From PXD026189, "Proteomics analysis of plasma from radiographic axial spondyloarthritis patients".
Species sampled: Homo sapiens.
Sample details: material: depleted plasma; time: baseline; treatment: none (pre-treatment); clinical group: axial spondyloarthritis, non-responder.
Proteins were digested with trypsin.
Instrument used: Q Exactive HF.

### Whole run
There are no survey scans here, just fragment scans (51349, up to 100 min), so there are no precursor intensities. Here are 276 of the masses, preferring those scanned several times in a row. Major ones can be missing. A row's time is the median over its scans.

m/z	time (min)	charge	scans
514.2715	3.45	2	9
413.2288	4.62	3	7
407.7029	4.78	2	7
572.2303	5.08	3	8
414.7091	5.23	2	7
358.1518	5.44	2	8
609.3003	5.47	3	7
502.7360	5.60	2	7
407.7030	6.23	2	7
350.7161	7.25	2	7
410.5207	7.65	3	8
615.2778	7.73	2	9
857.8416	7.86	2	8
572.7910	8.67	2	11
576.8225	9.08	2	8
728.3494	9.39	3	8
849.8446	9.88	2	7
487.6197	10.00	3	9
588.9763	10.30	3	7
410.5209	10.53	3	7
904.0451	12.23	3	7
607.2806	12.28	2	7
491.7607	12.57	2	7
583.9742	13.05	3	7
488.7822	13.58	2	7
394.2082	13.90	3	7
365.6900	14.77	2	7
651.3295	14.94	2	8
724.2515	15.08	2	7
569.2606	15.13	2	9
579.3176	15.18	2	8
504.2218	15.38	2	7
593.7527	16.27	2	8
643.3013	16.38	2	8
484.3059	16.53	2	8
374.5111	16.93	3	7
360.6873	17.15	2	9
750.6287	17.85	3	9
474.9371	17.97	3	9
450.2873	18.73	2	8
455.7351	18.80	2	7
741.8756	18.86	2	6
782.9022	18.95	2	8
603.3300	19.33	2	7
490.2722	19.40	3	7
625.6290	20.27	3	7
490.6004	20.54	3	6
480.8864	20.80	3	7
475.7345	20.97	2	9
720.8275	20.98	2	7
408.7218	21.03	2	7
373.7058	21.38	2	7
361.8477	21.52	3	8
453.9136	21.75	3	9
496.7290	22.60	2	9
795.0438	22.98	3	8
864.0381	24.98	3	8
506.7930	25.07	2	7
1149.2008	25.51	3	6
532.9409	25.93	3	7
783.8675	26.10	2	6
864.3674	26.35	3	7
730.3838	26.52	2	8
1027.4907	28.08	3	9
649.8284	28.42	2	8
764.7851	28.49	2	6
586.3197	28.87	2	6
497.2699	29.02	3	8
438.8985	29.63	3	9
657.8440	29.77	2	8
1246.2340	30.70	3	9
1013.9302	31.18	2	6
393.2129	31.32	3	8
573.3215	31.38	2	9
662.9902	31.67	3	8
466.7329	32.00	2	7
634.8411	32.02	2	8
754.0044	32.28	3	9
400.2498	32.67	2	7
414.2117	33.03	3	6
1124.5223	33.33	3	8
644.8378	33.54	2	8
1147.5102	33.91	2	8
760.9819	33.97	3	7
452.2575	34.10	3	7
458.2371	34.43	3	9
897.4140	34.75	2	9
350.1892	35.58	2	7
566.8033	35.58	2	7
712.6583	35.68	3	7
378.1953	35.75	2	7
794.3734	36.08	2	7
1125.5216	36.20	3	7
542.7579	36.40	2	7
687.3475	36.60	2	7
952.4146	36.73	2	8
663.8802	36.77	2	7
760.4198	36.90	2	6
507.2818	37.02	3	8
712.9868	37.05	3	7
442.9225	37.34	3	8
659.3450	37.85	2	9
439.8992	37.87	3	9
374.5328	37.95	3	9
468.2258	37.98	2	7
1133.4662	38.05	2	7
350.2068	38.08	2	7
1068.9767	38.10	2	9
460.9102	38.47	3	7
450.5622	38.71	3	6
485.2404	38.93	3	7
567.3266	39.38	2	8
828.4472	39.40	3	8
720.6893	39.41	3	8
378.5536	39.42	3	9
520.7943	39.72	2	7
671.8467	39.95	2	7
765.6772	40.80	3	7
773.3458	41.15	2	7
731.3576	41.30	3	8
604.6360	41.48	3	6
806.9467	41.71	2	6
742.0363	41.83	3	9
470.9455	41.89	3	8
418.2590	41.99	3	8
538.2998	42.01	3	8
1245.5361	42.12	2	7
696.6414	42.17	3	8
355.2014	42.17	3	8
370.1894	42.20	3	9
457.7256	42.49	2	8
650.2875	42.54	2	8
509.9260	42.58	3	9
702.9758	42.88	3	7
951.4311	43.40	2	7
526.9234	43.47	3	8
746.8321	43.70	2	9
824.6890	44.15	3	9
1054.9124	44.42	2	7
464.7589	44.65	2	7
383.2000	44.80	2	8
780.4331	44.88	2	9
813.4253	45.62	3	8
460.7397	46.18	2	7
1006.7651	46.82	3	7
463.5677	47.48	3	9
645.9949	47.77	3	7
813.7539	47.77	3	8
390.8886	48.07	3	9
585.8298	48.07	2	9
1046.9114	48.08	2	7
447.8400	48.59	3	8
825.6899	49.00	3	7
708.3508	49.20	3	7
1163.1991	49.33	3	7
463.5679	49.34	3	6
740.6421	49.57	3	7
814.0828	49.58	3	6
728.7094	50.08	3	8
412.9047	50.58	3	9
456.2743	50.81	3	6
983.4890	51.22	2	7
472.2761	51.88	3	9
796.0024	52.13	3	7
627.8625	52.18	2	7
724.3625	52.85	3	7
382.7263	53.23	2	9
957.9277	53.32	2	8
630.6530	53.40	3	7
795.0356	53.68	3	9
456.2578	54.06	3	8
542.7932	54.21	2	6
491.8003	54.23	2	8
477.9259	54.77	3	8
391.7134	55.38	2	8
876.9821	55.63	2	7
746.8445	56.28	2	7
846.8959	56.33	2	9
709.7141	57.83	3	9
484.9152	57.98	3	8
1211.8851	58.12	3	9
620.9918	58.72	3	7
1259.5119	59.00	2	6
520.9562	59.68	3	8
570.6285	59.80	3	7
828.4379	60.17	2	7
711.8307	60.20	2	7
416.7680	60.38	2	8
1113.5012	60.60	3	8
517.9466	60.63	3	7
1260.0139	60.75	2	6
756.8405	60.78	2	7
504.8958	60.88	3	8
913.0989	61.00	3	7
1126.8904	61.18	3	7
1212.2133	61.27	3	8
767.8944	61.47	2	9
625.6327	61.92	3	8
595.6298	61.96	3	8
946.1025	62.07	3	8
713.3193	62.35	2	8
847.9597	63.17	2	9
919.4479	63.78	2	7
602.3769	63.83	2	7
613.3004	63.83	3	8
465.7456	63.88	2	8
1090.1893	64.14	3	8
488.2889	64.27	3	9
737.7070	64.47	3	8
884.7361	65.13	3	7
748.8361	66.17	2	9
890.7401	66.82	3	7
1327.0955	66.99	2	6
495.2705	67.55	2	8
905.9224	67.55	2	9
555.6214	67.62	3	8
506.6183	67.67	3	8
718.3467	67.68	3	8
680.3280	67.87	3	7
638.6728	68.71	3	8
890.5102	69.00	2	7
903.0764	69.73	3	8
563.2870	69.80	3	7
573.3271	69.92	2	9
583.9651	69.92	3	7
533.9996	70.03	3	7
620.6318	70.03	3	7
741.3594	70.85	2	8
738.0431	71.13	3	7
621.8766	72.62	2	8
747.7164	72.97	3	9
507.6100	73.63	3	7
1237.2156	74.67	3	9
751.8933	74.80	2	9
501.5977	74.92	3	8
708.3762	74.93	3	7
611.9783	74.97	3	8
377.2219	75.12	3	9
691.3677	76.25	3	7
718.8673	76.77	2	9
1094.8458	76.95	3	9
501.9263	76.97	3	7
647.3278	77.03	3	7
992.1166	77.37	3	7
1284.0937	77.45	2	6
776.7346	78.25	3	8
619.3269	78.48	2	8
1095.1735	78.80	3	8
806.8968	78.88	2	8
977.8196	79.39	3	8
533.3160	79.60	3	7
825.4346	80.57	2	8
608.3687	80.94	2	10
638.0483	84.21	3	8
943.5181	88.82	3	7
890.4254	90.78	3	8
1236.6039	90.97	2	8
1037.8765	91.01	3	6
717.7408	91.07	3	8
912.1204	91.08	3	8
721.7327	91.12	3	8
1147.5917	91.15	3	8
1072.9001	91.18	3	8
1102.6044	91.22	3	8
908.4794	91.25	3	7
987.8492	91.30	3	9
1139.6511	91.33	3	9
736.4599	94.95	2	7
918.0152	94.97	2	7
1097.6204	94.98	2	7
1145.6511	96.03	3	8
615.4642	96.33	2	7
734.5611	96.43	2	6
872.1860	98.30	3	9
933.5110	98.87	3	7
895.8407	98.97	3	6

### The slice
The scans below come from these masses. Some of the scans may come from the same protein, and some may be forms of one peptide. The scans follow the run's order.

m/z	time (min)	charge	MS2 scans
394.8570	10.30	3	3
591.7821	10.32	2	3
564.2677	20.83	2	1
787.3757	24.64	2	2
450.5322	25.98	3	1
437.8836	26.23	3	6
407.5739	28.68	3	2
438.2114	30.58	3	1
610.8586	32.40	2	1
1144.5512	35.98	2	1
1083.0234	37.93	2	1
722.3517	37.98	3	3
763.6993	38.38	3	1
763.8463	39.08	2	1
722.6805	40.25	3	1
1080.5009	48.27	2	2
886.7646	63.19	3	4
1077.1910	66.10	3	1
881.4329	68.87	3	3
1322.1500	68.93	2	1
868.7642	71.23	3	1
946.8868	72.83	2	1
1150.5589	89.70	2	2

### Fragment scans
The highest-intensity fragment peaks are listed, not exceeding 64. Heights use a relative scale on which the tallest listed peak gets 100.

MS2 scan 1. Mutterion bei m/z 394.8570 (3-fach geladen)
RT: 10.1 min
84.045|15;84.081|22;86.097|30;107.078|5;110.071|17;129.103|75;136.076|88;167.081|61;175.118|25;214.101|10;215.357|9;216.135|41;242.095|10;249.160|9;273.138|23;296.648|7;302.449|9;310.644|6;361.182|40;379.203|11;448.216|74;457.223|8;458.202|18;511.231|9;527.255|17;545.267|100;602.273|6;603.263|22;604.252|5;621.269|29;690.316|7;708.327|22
Peak identities: 84.045 Imm-E-H2O, 84.081 Imm-K-NH3, 136.076 Imm-Y, 175.118 y1, 216.135 int. SK, 242.095 b2-H2O, 273.138 y5^2, 310.644 b5-H2O^2, 361.182 y3, 448.216 y4, 457.223 b4-H2O, 458.202 b4-NH3, 527.255 y5-H2O, 545.267 y5, 621.269 b5-NH3, 690.316 y6-H2O, 708.327 y6
Matches: {"QMSKYPSGER": "99%"}
Protein: Complement factor H (CFH, P08603) (or a close relative)

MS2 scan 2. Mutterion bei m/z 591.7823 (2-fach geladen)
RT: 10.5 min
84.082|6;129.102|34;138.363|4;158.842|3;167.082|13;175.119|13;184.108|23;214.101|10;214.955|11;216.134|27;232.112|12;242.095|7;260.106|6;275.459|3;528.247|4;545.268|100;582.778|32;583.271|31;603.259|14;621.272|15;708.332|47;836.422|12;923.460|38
The same neutral mass as scan 1, in a different charge state and at about the same time. The peaks in common include that scan's y1, y5 and y6.
Peak identities: 84.082 Imm-K-NH3, 175.119 y1, 216.134 int. SK, 232.112 a2, 242.095 b2-H2O, 260.106 b2, 545.268 y5, 582.778 prec-H2O^2, 583.271 prec-NH3^2, 621.272 b5-NH3, 708.332 y6, 836.422 y7, 923.460 y8
Matches: {"QMSKYPSGER": "99%"}
Protein: Complement factor H (CFH, P08603) (or a close relative)

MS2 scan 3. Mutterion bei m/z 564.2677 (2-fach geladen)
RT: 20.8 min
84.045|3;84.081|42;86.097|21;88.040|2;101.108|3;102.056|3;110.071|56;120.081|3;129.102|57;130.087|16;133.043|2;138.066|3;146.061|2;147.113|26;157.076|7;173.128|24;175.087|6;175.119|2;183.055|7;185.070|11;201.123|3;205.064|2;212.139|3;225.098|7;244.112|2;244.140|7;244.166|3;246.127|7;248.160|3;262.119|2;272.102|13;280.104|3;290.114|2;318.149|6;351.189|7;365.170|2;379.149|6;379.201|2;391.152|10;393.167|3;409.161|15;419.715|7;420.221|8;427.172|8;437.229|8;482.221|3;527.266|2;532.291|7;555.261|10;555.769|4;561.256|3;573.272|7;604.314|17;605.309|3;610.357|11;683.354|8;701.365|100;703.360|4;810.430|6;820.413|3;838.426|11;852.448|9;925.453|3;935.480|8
Peak identities: 84.081 Imm-K-NH3, 86.097 Imm-L/I, 101.108 Imm-K, 110.071 Imm-H, 129.102 y1-H2O, 130.087 y1-NH3, 133.043 Imm-C(cam), 147.113 y1, 175.087 a1, 225.098 int. SH, 262.119 a2, 272.102 b2-H2O, 290.114 b2, 351.189 y6^2, 409.161 b3-H2O, 419.715 y7^2, 420.221 y3, 427.172 b3, 555.261 prec-H2O^2, 604.314 y5, 683.354 y6-H2O, 701.365 y6, 820.413 y7-H2O, 838.426 y7, 925.453 y8
Matches: {"W(ox)SHPPSC(cam)IK": "90%"}
Protein: Complement factor H (CFH, P08603)

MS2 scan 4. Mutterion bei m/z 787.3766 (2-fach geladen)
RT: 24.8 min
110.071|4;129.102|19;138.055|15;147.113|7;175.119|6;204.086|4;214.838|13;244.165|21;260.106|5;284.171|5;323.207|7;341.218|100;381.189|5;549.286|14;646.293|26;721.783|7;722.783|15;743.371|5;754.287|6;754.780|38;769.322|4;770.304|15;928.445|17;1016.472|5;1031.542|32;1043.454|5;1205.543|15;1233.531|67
Peak identities: 129.102 y1-H2O, 147.113 y1, 244.165 y2, 323.207 y3-H2O, 341.218 y3, 646.293 b5, 743.371 y6, 928.445 y8, 1205.543 a10, 1233.531 b10
Matches: {"ITC(cam)RN(deam)GQWSEPPK": "90%"}
Protein: Complement factor H (CFH, P08603) (or a close relative)

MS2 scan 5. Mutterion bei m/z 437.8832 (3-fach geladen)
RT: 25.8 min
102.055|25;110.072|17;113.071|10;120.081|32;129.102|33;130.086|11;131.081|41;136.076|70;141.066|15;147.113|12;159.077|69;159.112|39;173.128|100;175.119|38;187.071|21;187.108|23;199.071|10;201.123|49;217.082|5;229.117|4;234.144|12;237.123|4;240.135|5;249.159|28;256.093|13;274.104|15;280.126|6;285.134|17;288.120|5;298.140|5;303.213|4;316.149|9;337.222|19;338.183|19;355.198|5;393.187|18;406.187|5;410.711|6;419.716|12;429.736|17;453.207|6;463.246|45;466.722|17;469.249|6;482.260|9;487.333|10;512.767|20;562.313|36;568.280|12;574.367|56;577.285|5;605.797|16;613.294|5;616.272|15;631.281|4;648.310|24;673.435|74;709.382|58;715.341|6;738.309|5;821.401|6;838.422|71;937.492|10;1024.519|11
Peak identities: 102.055 Imm-E, 120.081 Imm-F, 131.081 a2, 141.066 b2-H2O, 159.077 b2, 175.119 y1, 256.093 int. GES-H2O, 274.104 int. GES, 288.120 b3, 298.140 int. ESV-H2O, 303.213 y2, 316.149 int. ESV, 355.198 y5^2, 410.711 y6-H2O^2, 419.716 y6^2, 463.246 y3, 469.249 y7^2, 512.767 y8^2, 562.313 y4, 568.280 y9-H2O^2, 577.285 y9^2, 605.797 y10^2, 709.382 y5, 821.401 y6-NH3, 838.422 y6, 937.492 y7, 1024.519 y8
Matches: {"TGESVEFVC(cam)KR": "99%"}
Protein: Complement factor H (CFH, P08603)

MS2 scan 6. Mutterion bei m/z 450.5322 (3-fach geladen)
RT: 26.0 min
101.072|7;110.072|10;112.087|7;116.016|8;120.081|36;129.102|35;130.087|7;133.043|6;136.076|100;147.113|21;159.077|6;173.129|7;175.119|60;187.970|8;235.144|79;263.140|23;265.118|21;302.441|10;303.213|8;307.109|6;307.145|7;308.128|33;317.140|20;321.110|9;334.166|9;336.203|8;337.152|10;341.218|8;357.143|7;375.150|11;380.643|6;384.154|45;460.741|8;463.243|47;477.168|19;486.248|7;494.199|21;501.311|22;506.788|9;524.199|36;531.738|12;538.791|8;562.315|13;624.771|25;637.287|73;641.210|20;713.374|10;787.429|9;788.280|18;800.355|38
Against scan 5, the neutral mass is about 37.95 Da heavier. The peaks in common include scan 5's b2, y1, y2, y3 and y4. Moved by the same mass, divided by the ion's charge: that scan's y8^2 to 531.738, y10^2 to 624.771.
Peak identities: 112.087 Imm-R-NH3, 120.081 Imm-F, 133.043 Imm-C(cam), 159.077 b2, 175.119 y1, 303.213 y2, 357.143 b4-H2O, 375.150 b4, 463.243 y3, 531.738 y8^2, 562.315 y4, 624.771 y10^2, 641.210 b6, 788.280 b7
Matches: {"TGESVEFVC(cam)KR + a calcium ion in place of two protons (+37.947 Da) (site open)": "90%"}
Protein: Complement factor H (CFH, P08603)

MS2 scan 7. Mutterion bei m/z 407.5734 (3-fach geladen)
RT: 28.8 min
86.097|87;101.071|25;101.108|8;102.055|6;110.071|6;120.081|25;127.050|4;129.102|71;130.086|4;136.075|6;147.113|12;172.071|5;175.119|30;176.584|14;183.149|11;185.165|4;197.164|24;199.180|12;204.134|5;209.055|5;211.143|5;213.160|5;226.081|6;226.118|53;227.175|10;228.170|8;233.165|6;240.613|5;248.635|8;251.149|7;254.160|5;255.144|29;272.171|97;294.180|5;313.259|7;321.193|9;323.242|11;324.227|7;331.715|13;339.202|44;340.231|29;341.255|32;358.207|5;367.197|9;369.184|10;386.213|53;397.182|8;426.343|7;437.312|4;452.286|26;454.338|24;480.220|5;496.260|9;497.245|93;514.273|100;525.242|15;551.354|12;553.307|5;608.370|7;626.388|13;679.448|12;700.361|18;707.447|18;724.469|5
Peak identities: 86.097 Imm-L/I, 101.108 a1, 129.102 y1-H2O, 130.086 y1-NH3, 147.113 y1, 204.134 y2, 211.143 b2-NH3, 228.170 b2, 313.259 a3, 323.242 b3-H2O, 324.227 b3-NH3, 341.255 b3, 426.343 a4, 437.312 b4-NH3, 454.338 b4
Matches: {"KVLLM(ox)GKSGSGK": "90%"}
Protein: Ras-related GTP-binding protein A (RRAGA, Q7L523) (or a close relative)

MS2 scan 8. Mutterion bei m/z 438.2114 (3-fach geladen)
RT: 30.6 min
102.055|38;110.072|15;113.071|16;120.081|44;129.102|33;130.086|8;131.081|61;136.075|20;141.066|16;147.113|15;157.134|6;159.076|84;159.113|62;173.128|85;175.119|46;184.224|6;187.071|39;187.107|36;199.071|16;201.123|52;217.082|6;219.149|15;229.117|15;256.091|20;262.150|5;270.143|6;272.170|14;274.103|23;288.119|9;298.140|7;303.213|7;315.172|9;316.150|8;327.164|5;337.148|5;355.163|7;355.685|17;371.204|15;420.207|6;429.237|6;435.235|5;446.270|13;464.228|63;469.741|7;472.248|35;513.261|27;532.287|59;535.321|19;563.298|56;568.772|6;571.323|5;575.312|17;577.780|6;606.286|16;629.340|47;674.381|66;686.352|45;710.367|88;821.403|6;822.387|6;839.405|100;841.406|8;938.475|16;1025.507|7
Peak identities: nothing assigned
Matches: none found

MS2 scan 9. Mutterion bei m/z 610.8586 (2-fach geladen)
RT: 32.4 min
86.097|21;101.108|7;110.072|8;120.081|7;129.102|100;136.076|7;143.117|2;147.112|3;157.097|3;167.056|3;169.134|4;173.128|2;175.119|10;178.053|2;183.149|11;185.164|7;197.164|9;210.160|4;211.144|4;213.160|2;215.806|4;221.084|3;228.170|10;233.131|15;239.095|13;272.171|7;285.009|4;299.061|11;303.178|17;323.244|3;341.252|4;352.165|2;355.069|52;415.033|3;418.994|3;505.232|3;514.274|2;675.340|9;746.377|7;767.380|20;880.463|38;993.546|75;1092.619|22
Same neutral mass as scan 7, at another charge, but 4 min later. Shared peaks include scan 7's b2, b3 and y1.
Peak identities: 86.097 Imm-L/I, 101.108 a1, 129.102 y1-H2O, 147.112 y1, 210.160 b2-H2O, 211.144 b2-NH3, 228.170 b2, 323.244 b3-H2O, 341.252 b3, 767.380 y8, 880.463 y9, 993.546 y10, 1092.619 y11
Matches: {"KVLLM(ox)GKSGSGK": "90%"}
Protein: Ras-related GTP-binding protein A (RRAGA, Q7L523) (or a close relative)

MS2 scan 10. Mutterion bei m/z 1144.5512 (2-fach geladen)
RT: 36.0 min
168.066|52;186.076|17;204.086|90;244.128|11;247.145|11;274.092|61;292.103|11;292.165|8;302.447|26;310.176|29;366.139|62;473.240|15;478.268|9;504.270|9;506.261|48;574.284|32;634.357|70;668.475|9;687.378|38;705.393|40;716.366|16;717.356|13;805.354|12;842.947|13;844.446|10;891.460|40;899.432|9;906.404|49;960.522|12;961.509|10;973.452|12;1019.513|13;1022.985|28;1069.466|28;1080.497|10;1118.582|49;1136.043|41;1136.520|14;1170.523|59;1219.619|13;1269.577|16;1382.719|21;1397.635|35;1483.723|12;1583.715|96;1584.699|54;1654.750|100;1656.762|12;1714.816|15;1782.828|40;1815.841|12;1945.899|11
Peak identities: 244.128 b2, 292.165 y2-H2O, 310.176 y2, 473.240 y3, 478.268 a4, 506.261 b4, 574.284 y4, 634.357 b5, 687.378 b6-H2O, 705.393 b6, 805.354 y6, 891.460 b8, 899.432 b16-H2O^2, 906.404 y7, 973.452 y16^2, 1019.513 b9, 1022.985 y17^2, 1069.466 y8, 1080.497 y18^2, 1118.582 b10, 1136.043 prec-NH3^2, 1170.523 y9, 1219.619 b11, 1269.577 y10, 1382.719 b12, 1397.635 y11, 1483.723 b13, 1583.715 y13, 1654.750 y14, 1714.816 b15, 1782.828 y15, 1815.841 b16, 1945.899 y16
Matches: {"KDVYKAGEQVTYTC(cam)ATYYK": "99%"}
Protein: Complement factor H (CFH, P08603)

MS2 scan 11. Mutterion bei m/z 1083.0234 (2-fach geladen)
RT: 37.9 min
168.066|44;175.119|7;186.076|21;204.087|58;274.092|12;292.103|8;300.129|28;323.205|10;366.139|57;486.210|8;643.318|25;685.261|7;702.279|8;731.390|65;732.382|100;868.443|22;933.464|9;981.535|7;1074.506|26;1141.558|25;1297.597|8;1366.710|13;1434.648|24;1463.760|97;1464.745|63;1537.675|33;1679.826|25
Peak identities: 175.119 y1, 300.129 b3, 323.205 int. PPK, 486.210 b4, 685.261 b6-NH3, 702.279 b6, 731.390 y6, 732.382 y12^2, 868.443 y7, 933.464 y15^2, 981.535 y8, 1074.506 prec-NH3^2, 1141.558 y9, 1297.597 b11, 1366.710 y11, 1434.648 b12, 1463.760 y12, 1679.826 y14
Matches: {"NGQWSEPPKC(cam)LHPC(cam)VISR": "99%"}
Protein: Complement factor H (CFH, P08603) (or a close relative)

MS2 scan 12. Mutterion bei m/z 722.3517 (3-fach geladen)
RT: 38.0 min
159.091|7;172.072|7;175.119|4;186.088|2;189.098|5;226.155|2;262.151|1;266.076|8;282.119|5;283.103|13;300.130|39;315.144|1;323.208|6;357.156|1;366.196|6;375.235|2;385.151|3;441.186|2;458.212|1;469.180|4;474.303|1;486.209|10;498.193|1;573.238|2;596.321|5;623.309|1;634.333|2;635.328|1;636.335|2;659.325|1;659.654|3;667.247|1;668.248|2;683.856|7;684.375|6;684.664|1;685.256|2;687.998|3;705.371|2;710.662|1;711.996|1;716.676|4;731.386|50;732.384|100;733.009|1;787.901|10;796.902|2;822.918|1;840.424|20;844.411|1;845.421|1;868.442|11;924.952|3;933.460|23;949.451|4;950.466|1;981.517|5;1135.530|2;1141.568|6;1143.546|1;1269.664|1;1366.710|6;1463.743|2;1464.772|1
Same neutral mass as scan 11, in a different charge state and at about the same time. Recurring here: that scan's b4, y1, y6, y7, y9, y11, y12^2 and y15^2.
Peak identities: 159.091 Imm-W, 172.072 b2, 175.119 y1, 186.088 int. GQ, 226.155 int. PK, 262.151 y2, 282.119 b3-H2O, 283.103 b3-NH3, 300.130 b3, 315.144 int. QW, 323.208 int. PPK, 357.156 int. PC(cam)V, 366.196 y6^2, 375.235 y3, 458.212 a4, 469.180 b4-NH3, 474.303 y4, 486.209 b4, 573.238 b5, 596.321 int. PPKC(cam)L, 634.333 y5, 635.328 y10^2, 683.856 y11^2, 685.256 b6-NH3, 716.676 prec-NH3^3, 731.386 y6, 732.384 y12^2, 787.901 y13-H2O^2, 796.902 y13^2, 840.424 y14^2, 868.442 y7, 924.952 y15-NH3^2, 933.460 y15^2, 1141.568 y9, 1269.664 y10, 1366.710 y11
Matches: {"NGQWSEPPKC(cam)LHPC(cam)VISR": "99%"}
Protein: Complement factor H (CFH, P08603) (or a close relative)

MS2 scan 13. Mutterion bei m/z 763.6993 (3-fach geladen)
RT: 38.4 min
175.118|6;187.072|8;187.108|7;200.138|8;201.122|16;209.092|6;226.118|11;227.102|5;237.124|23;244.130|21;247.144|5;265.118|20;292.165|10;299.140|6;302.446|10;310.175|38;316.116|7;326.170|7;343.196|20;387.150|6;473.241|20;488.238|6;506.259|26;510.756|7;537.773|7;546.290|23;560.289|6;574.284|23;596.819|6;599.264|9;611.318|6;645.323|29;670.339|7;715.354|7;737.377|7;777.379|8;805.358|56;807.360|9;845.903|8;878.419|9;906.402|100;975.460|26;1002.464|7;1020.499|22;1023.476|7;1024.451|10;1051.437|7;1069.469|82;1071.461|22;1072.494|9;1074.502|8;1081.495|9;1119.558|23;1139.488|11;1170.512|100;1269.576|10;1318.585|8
Relative to scan 10, this peptide measures about 0.99 Da heavier. Shared peaks include scan 10's y2, y3, y4, y6, y7, y8, y9 and y10. Shifted by that mass, divided by the ion's charge: that scan's b9 to 1020.499, b10 to 1119.558, y17^2 to 1023.476.
Peak identities: 187.072 int. GE, 200.138 int. KA, 201.122 int. VT, 226.118 b2-H2O, 227.102 b2-NH3, 237.124 y3^2, 244.130 b2, 265.118 int. TY, 292.165 y2-H2O, 310.175 y2, 316.116 int. GEQ(deam), 326.170 b3-NH3, 343.196 b3, 387.150 int. AGEQ(deam), 473.241 y3, 506.259 b4, 510.756 b9^2, 560.289 b10^2, 574.284 y4, 645.323 y5, 805.358 y6, 906.402 y7, 1020.499 b9, 1023.476 y17^2, 1051.437 y8-H2O, 1069.469 y8, 1072.494 y18-NH3^2, 1119.558 b10, 1170.512 y9, 1269.576 y10
Matches: {"KDVYKAGEQ(deam)VTYTC(cam)ATYYK": "90%"}
Protein: Complement factor H (CFH, P08603)

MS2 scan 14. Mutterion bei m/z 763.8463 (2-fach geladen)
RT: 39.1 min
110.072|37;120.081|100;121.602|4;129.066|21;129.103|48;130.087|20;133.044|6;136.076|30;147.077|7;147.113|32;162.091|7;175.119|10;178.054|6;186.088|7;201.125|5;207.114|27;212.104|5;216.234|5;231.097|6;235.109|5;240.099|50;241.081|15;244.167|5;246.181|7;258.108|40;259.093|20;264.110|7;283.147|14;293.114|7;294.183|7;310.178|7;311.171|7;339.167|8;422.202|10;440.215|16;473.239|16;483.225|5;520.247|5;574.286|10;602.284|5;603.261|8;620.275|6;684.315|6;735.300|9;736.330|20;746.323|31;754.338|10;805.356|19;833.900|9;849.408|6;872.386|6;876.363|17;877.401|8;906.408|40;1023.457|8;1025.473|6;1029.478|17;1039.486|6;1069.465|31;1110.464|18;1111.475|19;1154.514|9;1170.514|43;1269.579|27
Relative to scan 10, the neutral mass is about 761.41 Da lighter. The peaks in common include scan 10's y2, y3, y4, y6, y7, y8, y9 and y10. Moved by the same mass: that scan's b9 to 258.108 (b2 here).
Peak identities: 129.103 y1-H2O, 130.087 y1-NH3, 133.044 Imm-C(cam), 136.076 Imm-Y, 147.113 y1, 240.099 b2-H2O, 241.081 b2-NH3, 258.108 b2, 310.178 y2, 339.167 b3-H2O, 440.215 b4-H2O, 473.239 y3, 574.286 y4, 805.356 y6, 906.408 y7, 1069.465 y8, 1170.514 y9, 1269.579 y10
Matches: {"EQVTYTC(cam)ATYYK": "99%"}
Protein: Complement factor H (CFH, P08603)

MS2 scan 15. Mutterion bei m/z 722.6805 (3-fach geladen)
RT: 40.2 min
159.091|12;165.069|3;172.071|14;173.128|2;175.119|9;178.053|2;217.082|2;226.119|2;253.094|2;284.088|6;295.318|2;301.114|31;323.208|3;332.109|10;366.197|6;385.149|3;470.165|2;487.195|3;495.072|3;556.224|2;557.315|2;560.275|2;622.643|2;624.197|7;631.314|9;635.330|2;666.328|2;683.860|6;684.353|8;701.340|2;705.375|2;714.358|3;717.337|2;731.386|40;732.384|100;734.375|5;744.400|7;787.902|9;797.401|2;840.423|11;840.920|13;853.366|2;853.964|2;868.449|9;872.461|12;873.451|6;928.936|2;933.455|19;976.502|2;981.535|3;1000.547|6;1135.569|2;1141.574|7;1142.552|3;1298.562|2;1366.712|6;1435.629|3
Against scan 12, this peptide measures about 0.99 Da heavier. Shared peaks include that scan's y7, y9, y10^2, y11, y11^2, y12^2, y14^2 and y15^2. Moved by the same mass: scan 12's b3 to 301.114, b4 to 487.195.
Peak identities: 159.091 Imm-W, 172.071 b2, 175.119 y1, 217.082 int. SE, 284.088 b3-NH3, 301.114 b3, 323.208 int. PPK, 366.197 y6^2, 470.165 b4-NH3, 487.195 b4, 556.224 b5-H2O, 622.643 y15^3, 635.330 y10^2, 683.860 y11^2, 714.358 y6-NH3, 731.386 y6, 732.384 y12^2, 787.902 y13-H2O^2, 840.423 y14^2, 840.920 y14^2 M+1, 868.449 y7, 933.455 y15^2, 981.535 y8, 1141.574 y9, 1298.562 b11, 1366.712 y11, 1435.629 b12
Matches: {"NGQ(deam)WSEPPKC(cam)LHPC(cam)VISR": "85%", "N(deam)GQWSEPPKC(cam)LHPC(cam)VISR": "15%"}
Protein: Complement factor H (CFH, P08603) (or a close relative)

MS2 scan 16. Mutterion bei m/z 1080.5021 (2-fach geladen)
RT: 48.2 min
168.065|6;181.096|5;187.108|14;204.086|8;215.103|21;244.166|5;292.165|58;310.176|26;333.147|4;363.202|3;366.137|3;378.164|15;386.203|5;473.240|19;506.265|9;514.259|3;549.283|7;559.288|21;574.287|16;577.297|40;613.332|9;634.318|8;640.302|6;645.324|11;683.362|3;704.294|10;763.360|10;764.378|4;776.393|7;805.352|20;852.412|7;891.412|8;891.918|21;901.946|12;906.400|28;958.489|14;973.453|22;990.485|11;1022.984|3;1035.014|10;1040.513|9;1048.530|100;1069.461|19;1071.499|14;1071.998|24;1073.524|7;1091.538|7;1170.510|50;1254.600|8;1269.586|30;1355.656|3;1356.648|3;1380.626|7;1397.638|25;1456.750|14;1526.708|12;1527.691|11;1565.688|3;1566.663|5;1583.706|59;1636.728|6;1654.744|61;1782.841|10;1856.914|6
Compared with scan 10, the neutral mass is about 128.10 Da lighter. Shared peaks include scan 10's y9, y10, y11, y13, y14, y15, y16^2 and y17^2. Shifted by that mass: scan 10's b4 to 378.164 (b3 here), b5 to 506.265 (b4 here), b6 to 577.297 (b5 here), b8 to 763.360 (b7 here), b9 to 891.412 (b8 here).
Peak identities: 187.108 a2, 215.103 b2, 292.165 y2-H2O, 310.176 y2, 363.202 int. YKA, 378.164 b3, 386.203 int. KAGE, 473.240 y3, 506.265 b4, 559.288 b5-H2O, 574.287 y4, 577.297 b5, 634.318 b6, 645.324 y5, 763.360 b7, 805.352 y6, 891.412 b8, 891.918 y15^2, 906.400 y7, 973.453 y16^2, 990.485 b9, 1022.984 y17^2, 1069.461 y8, 1071.499 prec-H2O^2, 1071.998 prec-NH3^2, 1073.524 b10-H2O, 1091.538 b10, 1170.510 y9, 1254.600 b11, 1269.586 y10, 1355.656 b12, 1356.648 b12 M+1, 1380.626 y11-NH3, 1397.638 y11, 1565.688 y13-H2O, 1566.663 y13-NH3, 1583.706 y13, 1636.728 y14-H2O, 1654.744 y14, 1782.841 y15
Matches: {"DVYKAGEQVTYTC(cam)ATYYK": "99%"}
Protein: Complement factor H (CFH, P08603)

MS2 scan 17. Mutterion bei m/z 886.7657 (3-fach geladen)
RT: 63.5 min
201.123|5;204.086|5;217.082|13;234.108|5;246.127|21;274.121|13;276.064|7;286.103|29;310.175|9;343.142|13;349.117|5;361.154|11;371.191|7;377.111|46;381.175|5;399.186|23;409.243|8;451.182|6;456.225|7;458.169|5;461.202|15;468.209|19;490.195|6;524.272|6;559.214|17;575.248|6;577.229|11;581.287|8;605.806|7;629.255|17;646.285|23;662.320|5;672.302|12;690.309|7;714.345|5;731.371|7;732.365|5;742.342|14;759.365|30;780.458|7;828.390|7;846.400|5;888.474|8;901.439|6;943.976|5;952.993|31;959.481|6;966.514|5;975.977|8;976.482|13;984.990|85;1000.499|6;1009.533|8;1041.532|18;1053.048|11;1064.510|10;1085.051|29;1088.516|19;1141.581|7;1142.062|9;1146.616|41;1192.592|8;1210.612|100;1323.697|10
Peak identities: 201.123 int. LS, 217.082 b2, 246.127 int. C(cam)L-CO, 274.121 int. C(cam)L, 276.064 int. DC(cam), 310.175 y2, 343.142 int. C(cam)LS-H2O, 349.117 a3, 361.154 int. C(cam)LS, 377.111 b3, 409.243 y3, 461.202 int. PSFE, 490.195 b4, 524.272 y4, 559.214 b5-H2O, 575.248 int. PSFEN, 577.229 b5, 605.806 y10^2, 646.285 int. PSFENA, 662.320 a6, 672.302 b6-H2O, 690.309 b6, 780.458 y6, 952.993 y17-CH4SO^2, 966.514 y8, 975.977 y17-H2O^2, 976.482 y17-NH3^2, 984.990 y17^2, 1009.533 y18-CH4SO^2, 1041.532 y18^2, 1053.048 y19-CH4SO^2, 1085.051 y19^2, 1141.581 y20^2, 1146.616 y10-CH4SO, 1192.592 y10-H2O, 1210.612 y10, 1323.697 y11
Matches: {"TDC(cam)LSLPSFENAIPM(ox)GEKKDVYK": "99%"}
Protein: Complement factor H (CFH, P08603)

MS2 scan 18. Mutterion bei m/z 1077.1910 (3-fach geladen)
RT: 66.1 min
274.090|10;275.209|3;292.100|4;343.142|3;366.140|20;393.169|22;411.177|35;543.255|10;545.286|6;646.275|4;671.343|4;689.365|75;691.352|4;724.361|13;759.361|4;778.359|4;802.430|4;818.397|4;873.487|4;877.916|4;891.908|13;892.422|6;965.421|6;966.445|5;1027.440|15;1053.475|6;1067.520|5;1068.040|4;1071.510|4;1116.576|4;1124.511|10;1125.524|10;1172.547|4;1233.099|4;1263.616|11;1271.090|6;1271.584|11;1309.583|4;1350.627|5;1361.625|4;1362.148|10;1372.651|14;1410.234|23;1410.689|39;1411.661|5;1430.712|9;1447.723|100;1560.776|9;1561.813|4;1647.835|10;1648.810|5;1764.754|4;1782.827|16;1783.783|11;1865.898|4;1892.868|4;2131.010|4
Peak identities: 275.209 y2, 393.169 b3-H2O, 411.177 b3, 543.255 int. PMGEK, 671.343 y6-H2O, 689.365 y6, 724.361 y13^2, 873.487 y8, 891.908 b15^2, 965.421 b8, 1071.510 prec-NH3^3, 1116.576 y10, 1263.616 y11, 1271.090 b22^2, 1271.584 b22^2 M+1, 1309.583 b11, 1430.712 y13-NH3, 1447.723 y13, 1647.835 y15, 1782.827 b15
Matches: {"WSHPPSC(cam)IKTDC(cam)LSLPSFENAIPMGEKK": "90%"}
Protein: Complement factor H (CFH, P08603)

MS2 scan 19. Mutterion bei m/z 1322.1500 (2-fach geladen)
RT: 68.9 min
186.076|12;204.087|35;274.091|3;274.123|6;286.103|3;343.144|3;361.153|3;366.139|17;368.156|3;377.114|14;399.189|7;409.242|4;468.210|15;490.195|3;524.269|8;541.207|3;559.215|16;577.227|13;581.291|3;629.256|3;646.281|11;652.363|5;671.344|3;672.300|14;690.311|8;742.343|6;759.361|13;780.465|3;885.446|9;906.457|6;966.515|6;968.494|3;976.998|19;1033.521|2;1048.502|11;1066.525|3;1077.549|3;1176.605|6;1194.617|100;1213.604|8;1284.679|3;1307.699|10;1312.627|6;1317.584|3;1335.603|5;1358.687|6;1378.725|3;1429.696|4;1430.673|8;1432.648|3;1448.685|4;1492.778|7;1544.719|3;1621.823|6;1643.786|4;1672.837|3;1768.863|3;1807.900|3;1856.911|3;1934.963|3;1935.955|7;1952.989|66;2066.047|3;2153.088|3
Peak identities: 274.123 int. C(cam)L, 343.144 int. C(cam)LS-H2O, 361.153 int. C(cam)LS, 377.114 b3, 409.242 y3, 490.195 b4, 524.269 y4, 559.215 b5-H2O, 577.227 b5, 646.281 int. PSFENA, 652.363 y5, 672.300 b6-H2O, 690.311 b6, 780.465 y6, 966.515 y8, 976.998 y17^2, 1033.521 y18^2, 1176.605 y10-H2O, 1194.617 y10, 1213.604 y21^2, 1307.699 y11, 1312.627 prec-H2O^2, 1317.584 b12-H2O, 1335.603 b12, 1378.725 y12, 1430.673 b13-H2O, 1448.685 b13, 1492.778 y13, 1621.823 y14, 1768.863 y15, 1934.963 y17-H2O, 1935.955 y17-NH3, 1952.989 y17, 2066.047 y18, 2153.088 y19
Matches: {"TDC(cam)LSLPSFENAIPMGEKKDVYK as its M+1 isotope": "99%"}
Protein: Complement factor H (CFH, P08603)

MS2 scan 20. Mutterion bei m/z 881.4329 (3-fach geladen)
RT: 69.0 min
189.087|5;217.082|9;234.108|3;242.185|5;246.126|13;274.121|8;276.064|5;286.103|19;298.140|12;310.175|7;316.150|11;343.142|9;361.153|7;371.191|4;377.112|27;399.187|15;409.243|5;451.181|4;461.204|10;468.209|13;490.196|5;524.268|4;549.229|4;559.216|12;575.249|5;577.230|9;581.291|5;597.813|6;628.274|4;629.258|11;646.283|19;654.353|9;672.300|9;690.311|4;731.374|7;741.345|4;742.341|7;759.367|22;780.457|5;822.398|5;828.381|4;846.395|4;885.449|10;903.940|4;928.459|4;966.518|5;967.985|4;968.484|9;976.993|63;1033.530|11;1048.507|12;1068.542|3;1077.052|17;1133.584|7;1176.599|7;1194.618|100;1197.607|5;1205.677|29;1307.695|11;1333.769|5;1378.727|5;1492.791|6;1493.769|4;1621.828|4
Relative to scan 17, this peptide measures about 16.00 Da lighter. Shared peaks include scan 17's b4, b5, b6, y2, y3, y4, y6 and y8. Shifted by that mass, divided by the ion's charge: that scan's y10 to 1194.618, y10^2 to 597.813, y11 to 1307.695, y17^2 to 976.993, y18^2 to 1033.530.
Peak identities: 189.087 a2, 217.082 b2, 246.126 int. C(cam)L-CO, 274.121 int. C(cam)L, 276.064 int. DC(cam), 310.175 y2, 343.142 int. C(cam)LS-H2O, 361.153 int. C(cam)LS, 377.112 b3, 409.243 y3, 461.204 int. PSFE, 490.196 b4, 524.268 y4, 549.229 a5, 559.216 b5-H2O, 577.230 b5, 597.813 y10^2, 646.283 int. PSFENA, 654.353 y11^2, 672.300 b6-H2O, 690.311 b6, 780.457 y6, 928.459 y16^2, 966.518 y8, 967.985 y17-H2O^2, 968.484 y17-NH3^2, 976.993 y17^2, 1033.530 y18^2, 1068.542 y19-NH3^2, 1077.052 y19^2, 1133.584 y20^2, 1176.599 y10-H2O, 1194.618 y10, 1307.695 y11, 1378.727 y12, 1492.791 y13, 1621.828 y14
Matches: {"TDC(cam)LSLPSFENAIPMGEKKDVYK": "99%"}
Protein: Complement factor H (CFH, P08603)

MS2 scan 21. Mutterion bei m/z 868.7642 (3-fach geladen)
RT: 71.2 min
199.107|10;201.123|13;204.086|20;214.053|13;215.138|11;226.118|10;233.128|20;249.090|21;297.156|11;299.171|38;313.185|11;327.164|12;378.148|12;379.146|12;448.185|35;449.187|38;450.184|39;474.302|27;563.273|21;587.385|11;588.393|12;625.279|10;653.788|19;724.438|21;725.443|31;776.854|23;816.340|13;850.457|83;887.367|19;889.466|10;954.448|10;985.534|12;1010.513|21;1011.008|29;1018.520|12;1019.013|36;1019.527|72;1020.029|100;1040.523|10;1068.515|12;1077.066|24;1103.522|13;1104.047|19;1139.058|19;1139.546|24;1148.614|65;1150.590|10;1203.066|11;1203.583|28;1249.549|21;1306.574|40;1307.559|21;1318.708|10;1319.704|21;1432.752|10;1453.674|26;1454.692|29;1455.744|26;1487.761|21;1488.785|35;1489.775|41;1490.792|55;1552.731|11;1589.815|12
Peak identities: 776.854 b12^2, 1148.614 y11, 1552.731 b12
Matches: {"C(cam)FVC(cam)SLC(cam)RKPFPIGDKVTFSGK as its M+1 isotope": "30%", "something else": "70%"}
Protein: Actin-binding LIM protein 3 (ABLIM3, O94929), if the peptide is right

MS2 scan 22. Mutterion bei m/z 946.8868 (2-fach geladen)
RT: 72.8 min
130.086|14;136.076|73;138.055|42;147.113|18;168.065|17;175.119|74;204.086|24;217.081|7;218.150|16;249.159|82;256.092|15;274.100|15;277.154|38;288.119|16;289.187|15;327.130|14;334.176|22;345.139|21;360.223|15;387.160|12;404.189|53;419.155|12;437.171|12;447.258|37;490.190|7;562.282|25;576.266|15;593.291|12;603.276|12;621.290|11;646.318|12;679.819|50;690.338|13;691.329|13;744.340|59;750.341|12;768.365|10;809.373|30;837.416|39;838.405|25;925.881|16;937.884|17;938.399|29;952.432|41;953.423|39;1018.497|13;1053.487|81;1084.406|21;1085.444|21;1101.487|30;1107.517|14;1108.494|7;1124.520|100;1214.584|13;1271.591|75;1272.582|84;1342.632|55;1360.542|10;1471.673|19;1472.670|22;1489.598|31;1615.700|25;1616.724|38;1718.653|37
Peak identities: 136.076 Imm-Y, 175.119 y1, 387.160 y4-NH3, 404.189 y4, 646.318 y6, 679.819 y11^2, 744.340 y12^2, 809.373 y7, 937.884 prec-H2O^2, 1084.406 b8, 1101.487 y9, 1360.542 b10, 1489.598 b11, 1718.653 b14
Matches: {"C(pyrocam)FDETRYEYLEGGDR": "70%", "something else": "30%"}
Protein: Hepatocyte growth factor activator serine protease (HGFAC, Q04756), if the peptide is right

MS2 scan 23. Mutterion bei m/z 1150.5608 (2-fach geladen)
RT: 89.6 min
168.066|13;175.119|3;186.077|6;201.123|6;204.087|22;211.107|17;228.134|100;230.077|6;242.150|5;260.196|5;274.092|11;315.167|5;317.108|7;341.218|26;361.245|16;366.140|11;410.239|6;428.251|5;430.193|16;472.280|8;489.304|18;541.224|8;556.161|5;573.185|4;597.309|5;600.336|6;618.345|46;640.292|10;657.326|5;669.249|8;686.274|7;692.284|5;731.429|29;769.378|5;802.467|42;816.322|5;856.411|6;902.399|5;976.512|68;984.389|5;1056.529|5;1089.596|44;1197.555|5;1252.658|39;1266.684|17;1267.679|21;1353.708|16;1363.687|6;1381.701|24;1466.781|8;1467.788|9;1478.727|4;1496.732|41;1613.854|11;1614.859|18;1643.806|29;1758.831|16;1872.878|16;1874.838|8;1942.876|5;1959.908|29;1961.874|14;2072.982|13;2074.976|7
Peak identities: 230.077 b2, 556.161 b5-NH3, 573.185 b5, 597.309 y5, 669.249 b6-NH3, 686.274 b6, 769.378 y7, 816.322 b7-NH3, 856.411 y8, 1056.529 y10, 1266.684 y12, 1267.679 y12 M+1, 1353.708 y13, 1466.781 y14, 1467.788 y14 M+1, 1613.854 y15, 1614.859 y15 M+1
Matches: {"NDNDNIFLSPLSISTAFAMTK as its M+1 isotope": "90%"}
Protein: Antithrombin-III (SERPINC1, P01008)

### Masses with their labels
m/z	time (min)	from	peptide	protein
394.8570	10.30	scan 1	QMSKYPSGER	CFH (or a close relative)
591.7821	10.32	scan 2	QMSKYPSGER	CFH (or a close relative)
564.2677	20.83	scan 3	W(ox)SHPPSC(cam)IK	CFH
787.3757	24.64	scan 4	ITC(cam)RN(deam)GQWSEPPK	CFH (or a close relative)
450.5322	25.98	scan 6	TGESVEFVC(cam)KR and a calcium ion in place of two protons (+37.947 Da), position not fixed by the fragments	CFH
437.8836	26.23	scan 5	TGESVEFVC(cam)KR	CFH
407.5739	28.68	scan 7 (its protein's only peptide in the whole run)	KVLLM(ox)GKSGSGK	RRAGA (or a close relative) (rests on one peptide)
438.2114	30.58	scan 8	unlabelled	-
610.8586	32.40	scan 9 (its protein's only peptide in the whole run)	KVLLM(ox)GKSGSGK	RRAGA (or a close relative) (rests on one peptide)
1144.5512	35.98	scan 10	KDVYKAGEQVTYTC(cam)ATYYK	CFH
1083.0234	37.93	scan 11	NGQWSEPPKC(cam)LHPC(cam)VISR	CFH (or a close relative)
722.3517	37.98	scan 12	NGQWSEPPKC(cam)LHPC(cam)VISR	CFH (or a close relative)
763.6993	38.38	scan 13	KDVYKAGEQ(deam)VTYTC(cam)ATYYK	CFH
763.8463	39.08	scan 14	EQVTYTC(cam)ATYYK	CFH
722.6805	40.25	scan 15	NGQ(deam)WSEPPKC(cam)LHPC(cam)VISR (site uncertain)	CFH (or a close relative)
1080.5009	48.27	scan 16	DVYKAGEQVTYTC(cam)ATYYK	CFH
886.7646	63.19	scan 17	TDC(cam)LSLPSFENAIPM(ox)GEKKDVYK	CFH
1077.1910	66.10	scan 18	WSHPPSC(cam)IKTDC(cam)LSLPSFENAIPMGEKK	CFH
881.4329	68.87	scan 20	TDC(cam)LSLPSFENAIPMGEKKDVYK	CFH
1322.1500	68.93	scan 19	TDC(cam)LSLPSFENAIPMGEKKDVYK as its M+1 isotope	CFH
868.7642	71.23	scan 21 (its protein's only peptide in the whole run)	C(cam)FVC(cam)SLC(cam)RKPFPIGDKVTFSGK as its M+1 isotope (only a guess)	ABLIM3, if the peptide is right (rests on one peptide)
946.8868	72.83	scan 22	C(pyrocam)FDETRYEYLEGGDR (uncertain)	HGFAC, if the peptide is right
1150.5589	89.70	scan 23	NDNDNIFLSPLSISTAFAMTK as its M+1 isotope	SERPINC1

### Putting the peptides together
- Scans 1, 2, 3, 4, 5, 6, 10, 11, 12, 13, 14, 15, 16, 17, 18, 19 and 20: 10 peptides of Complement factor H (CFH, P08603). These scans cover residues 978-1023, 1063-1072, 1150-1171 and 1193-1203 of its 1231 residues. 3 of the peptides could also come from a close relative.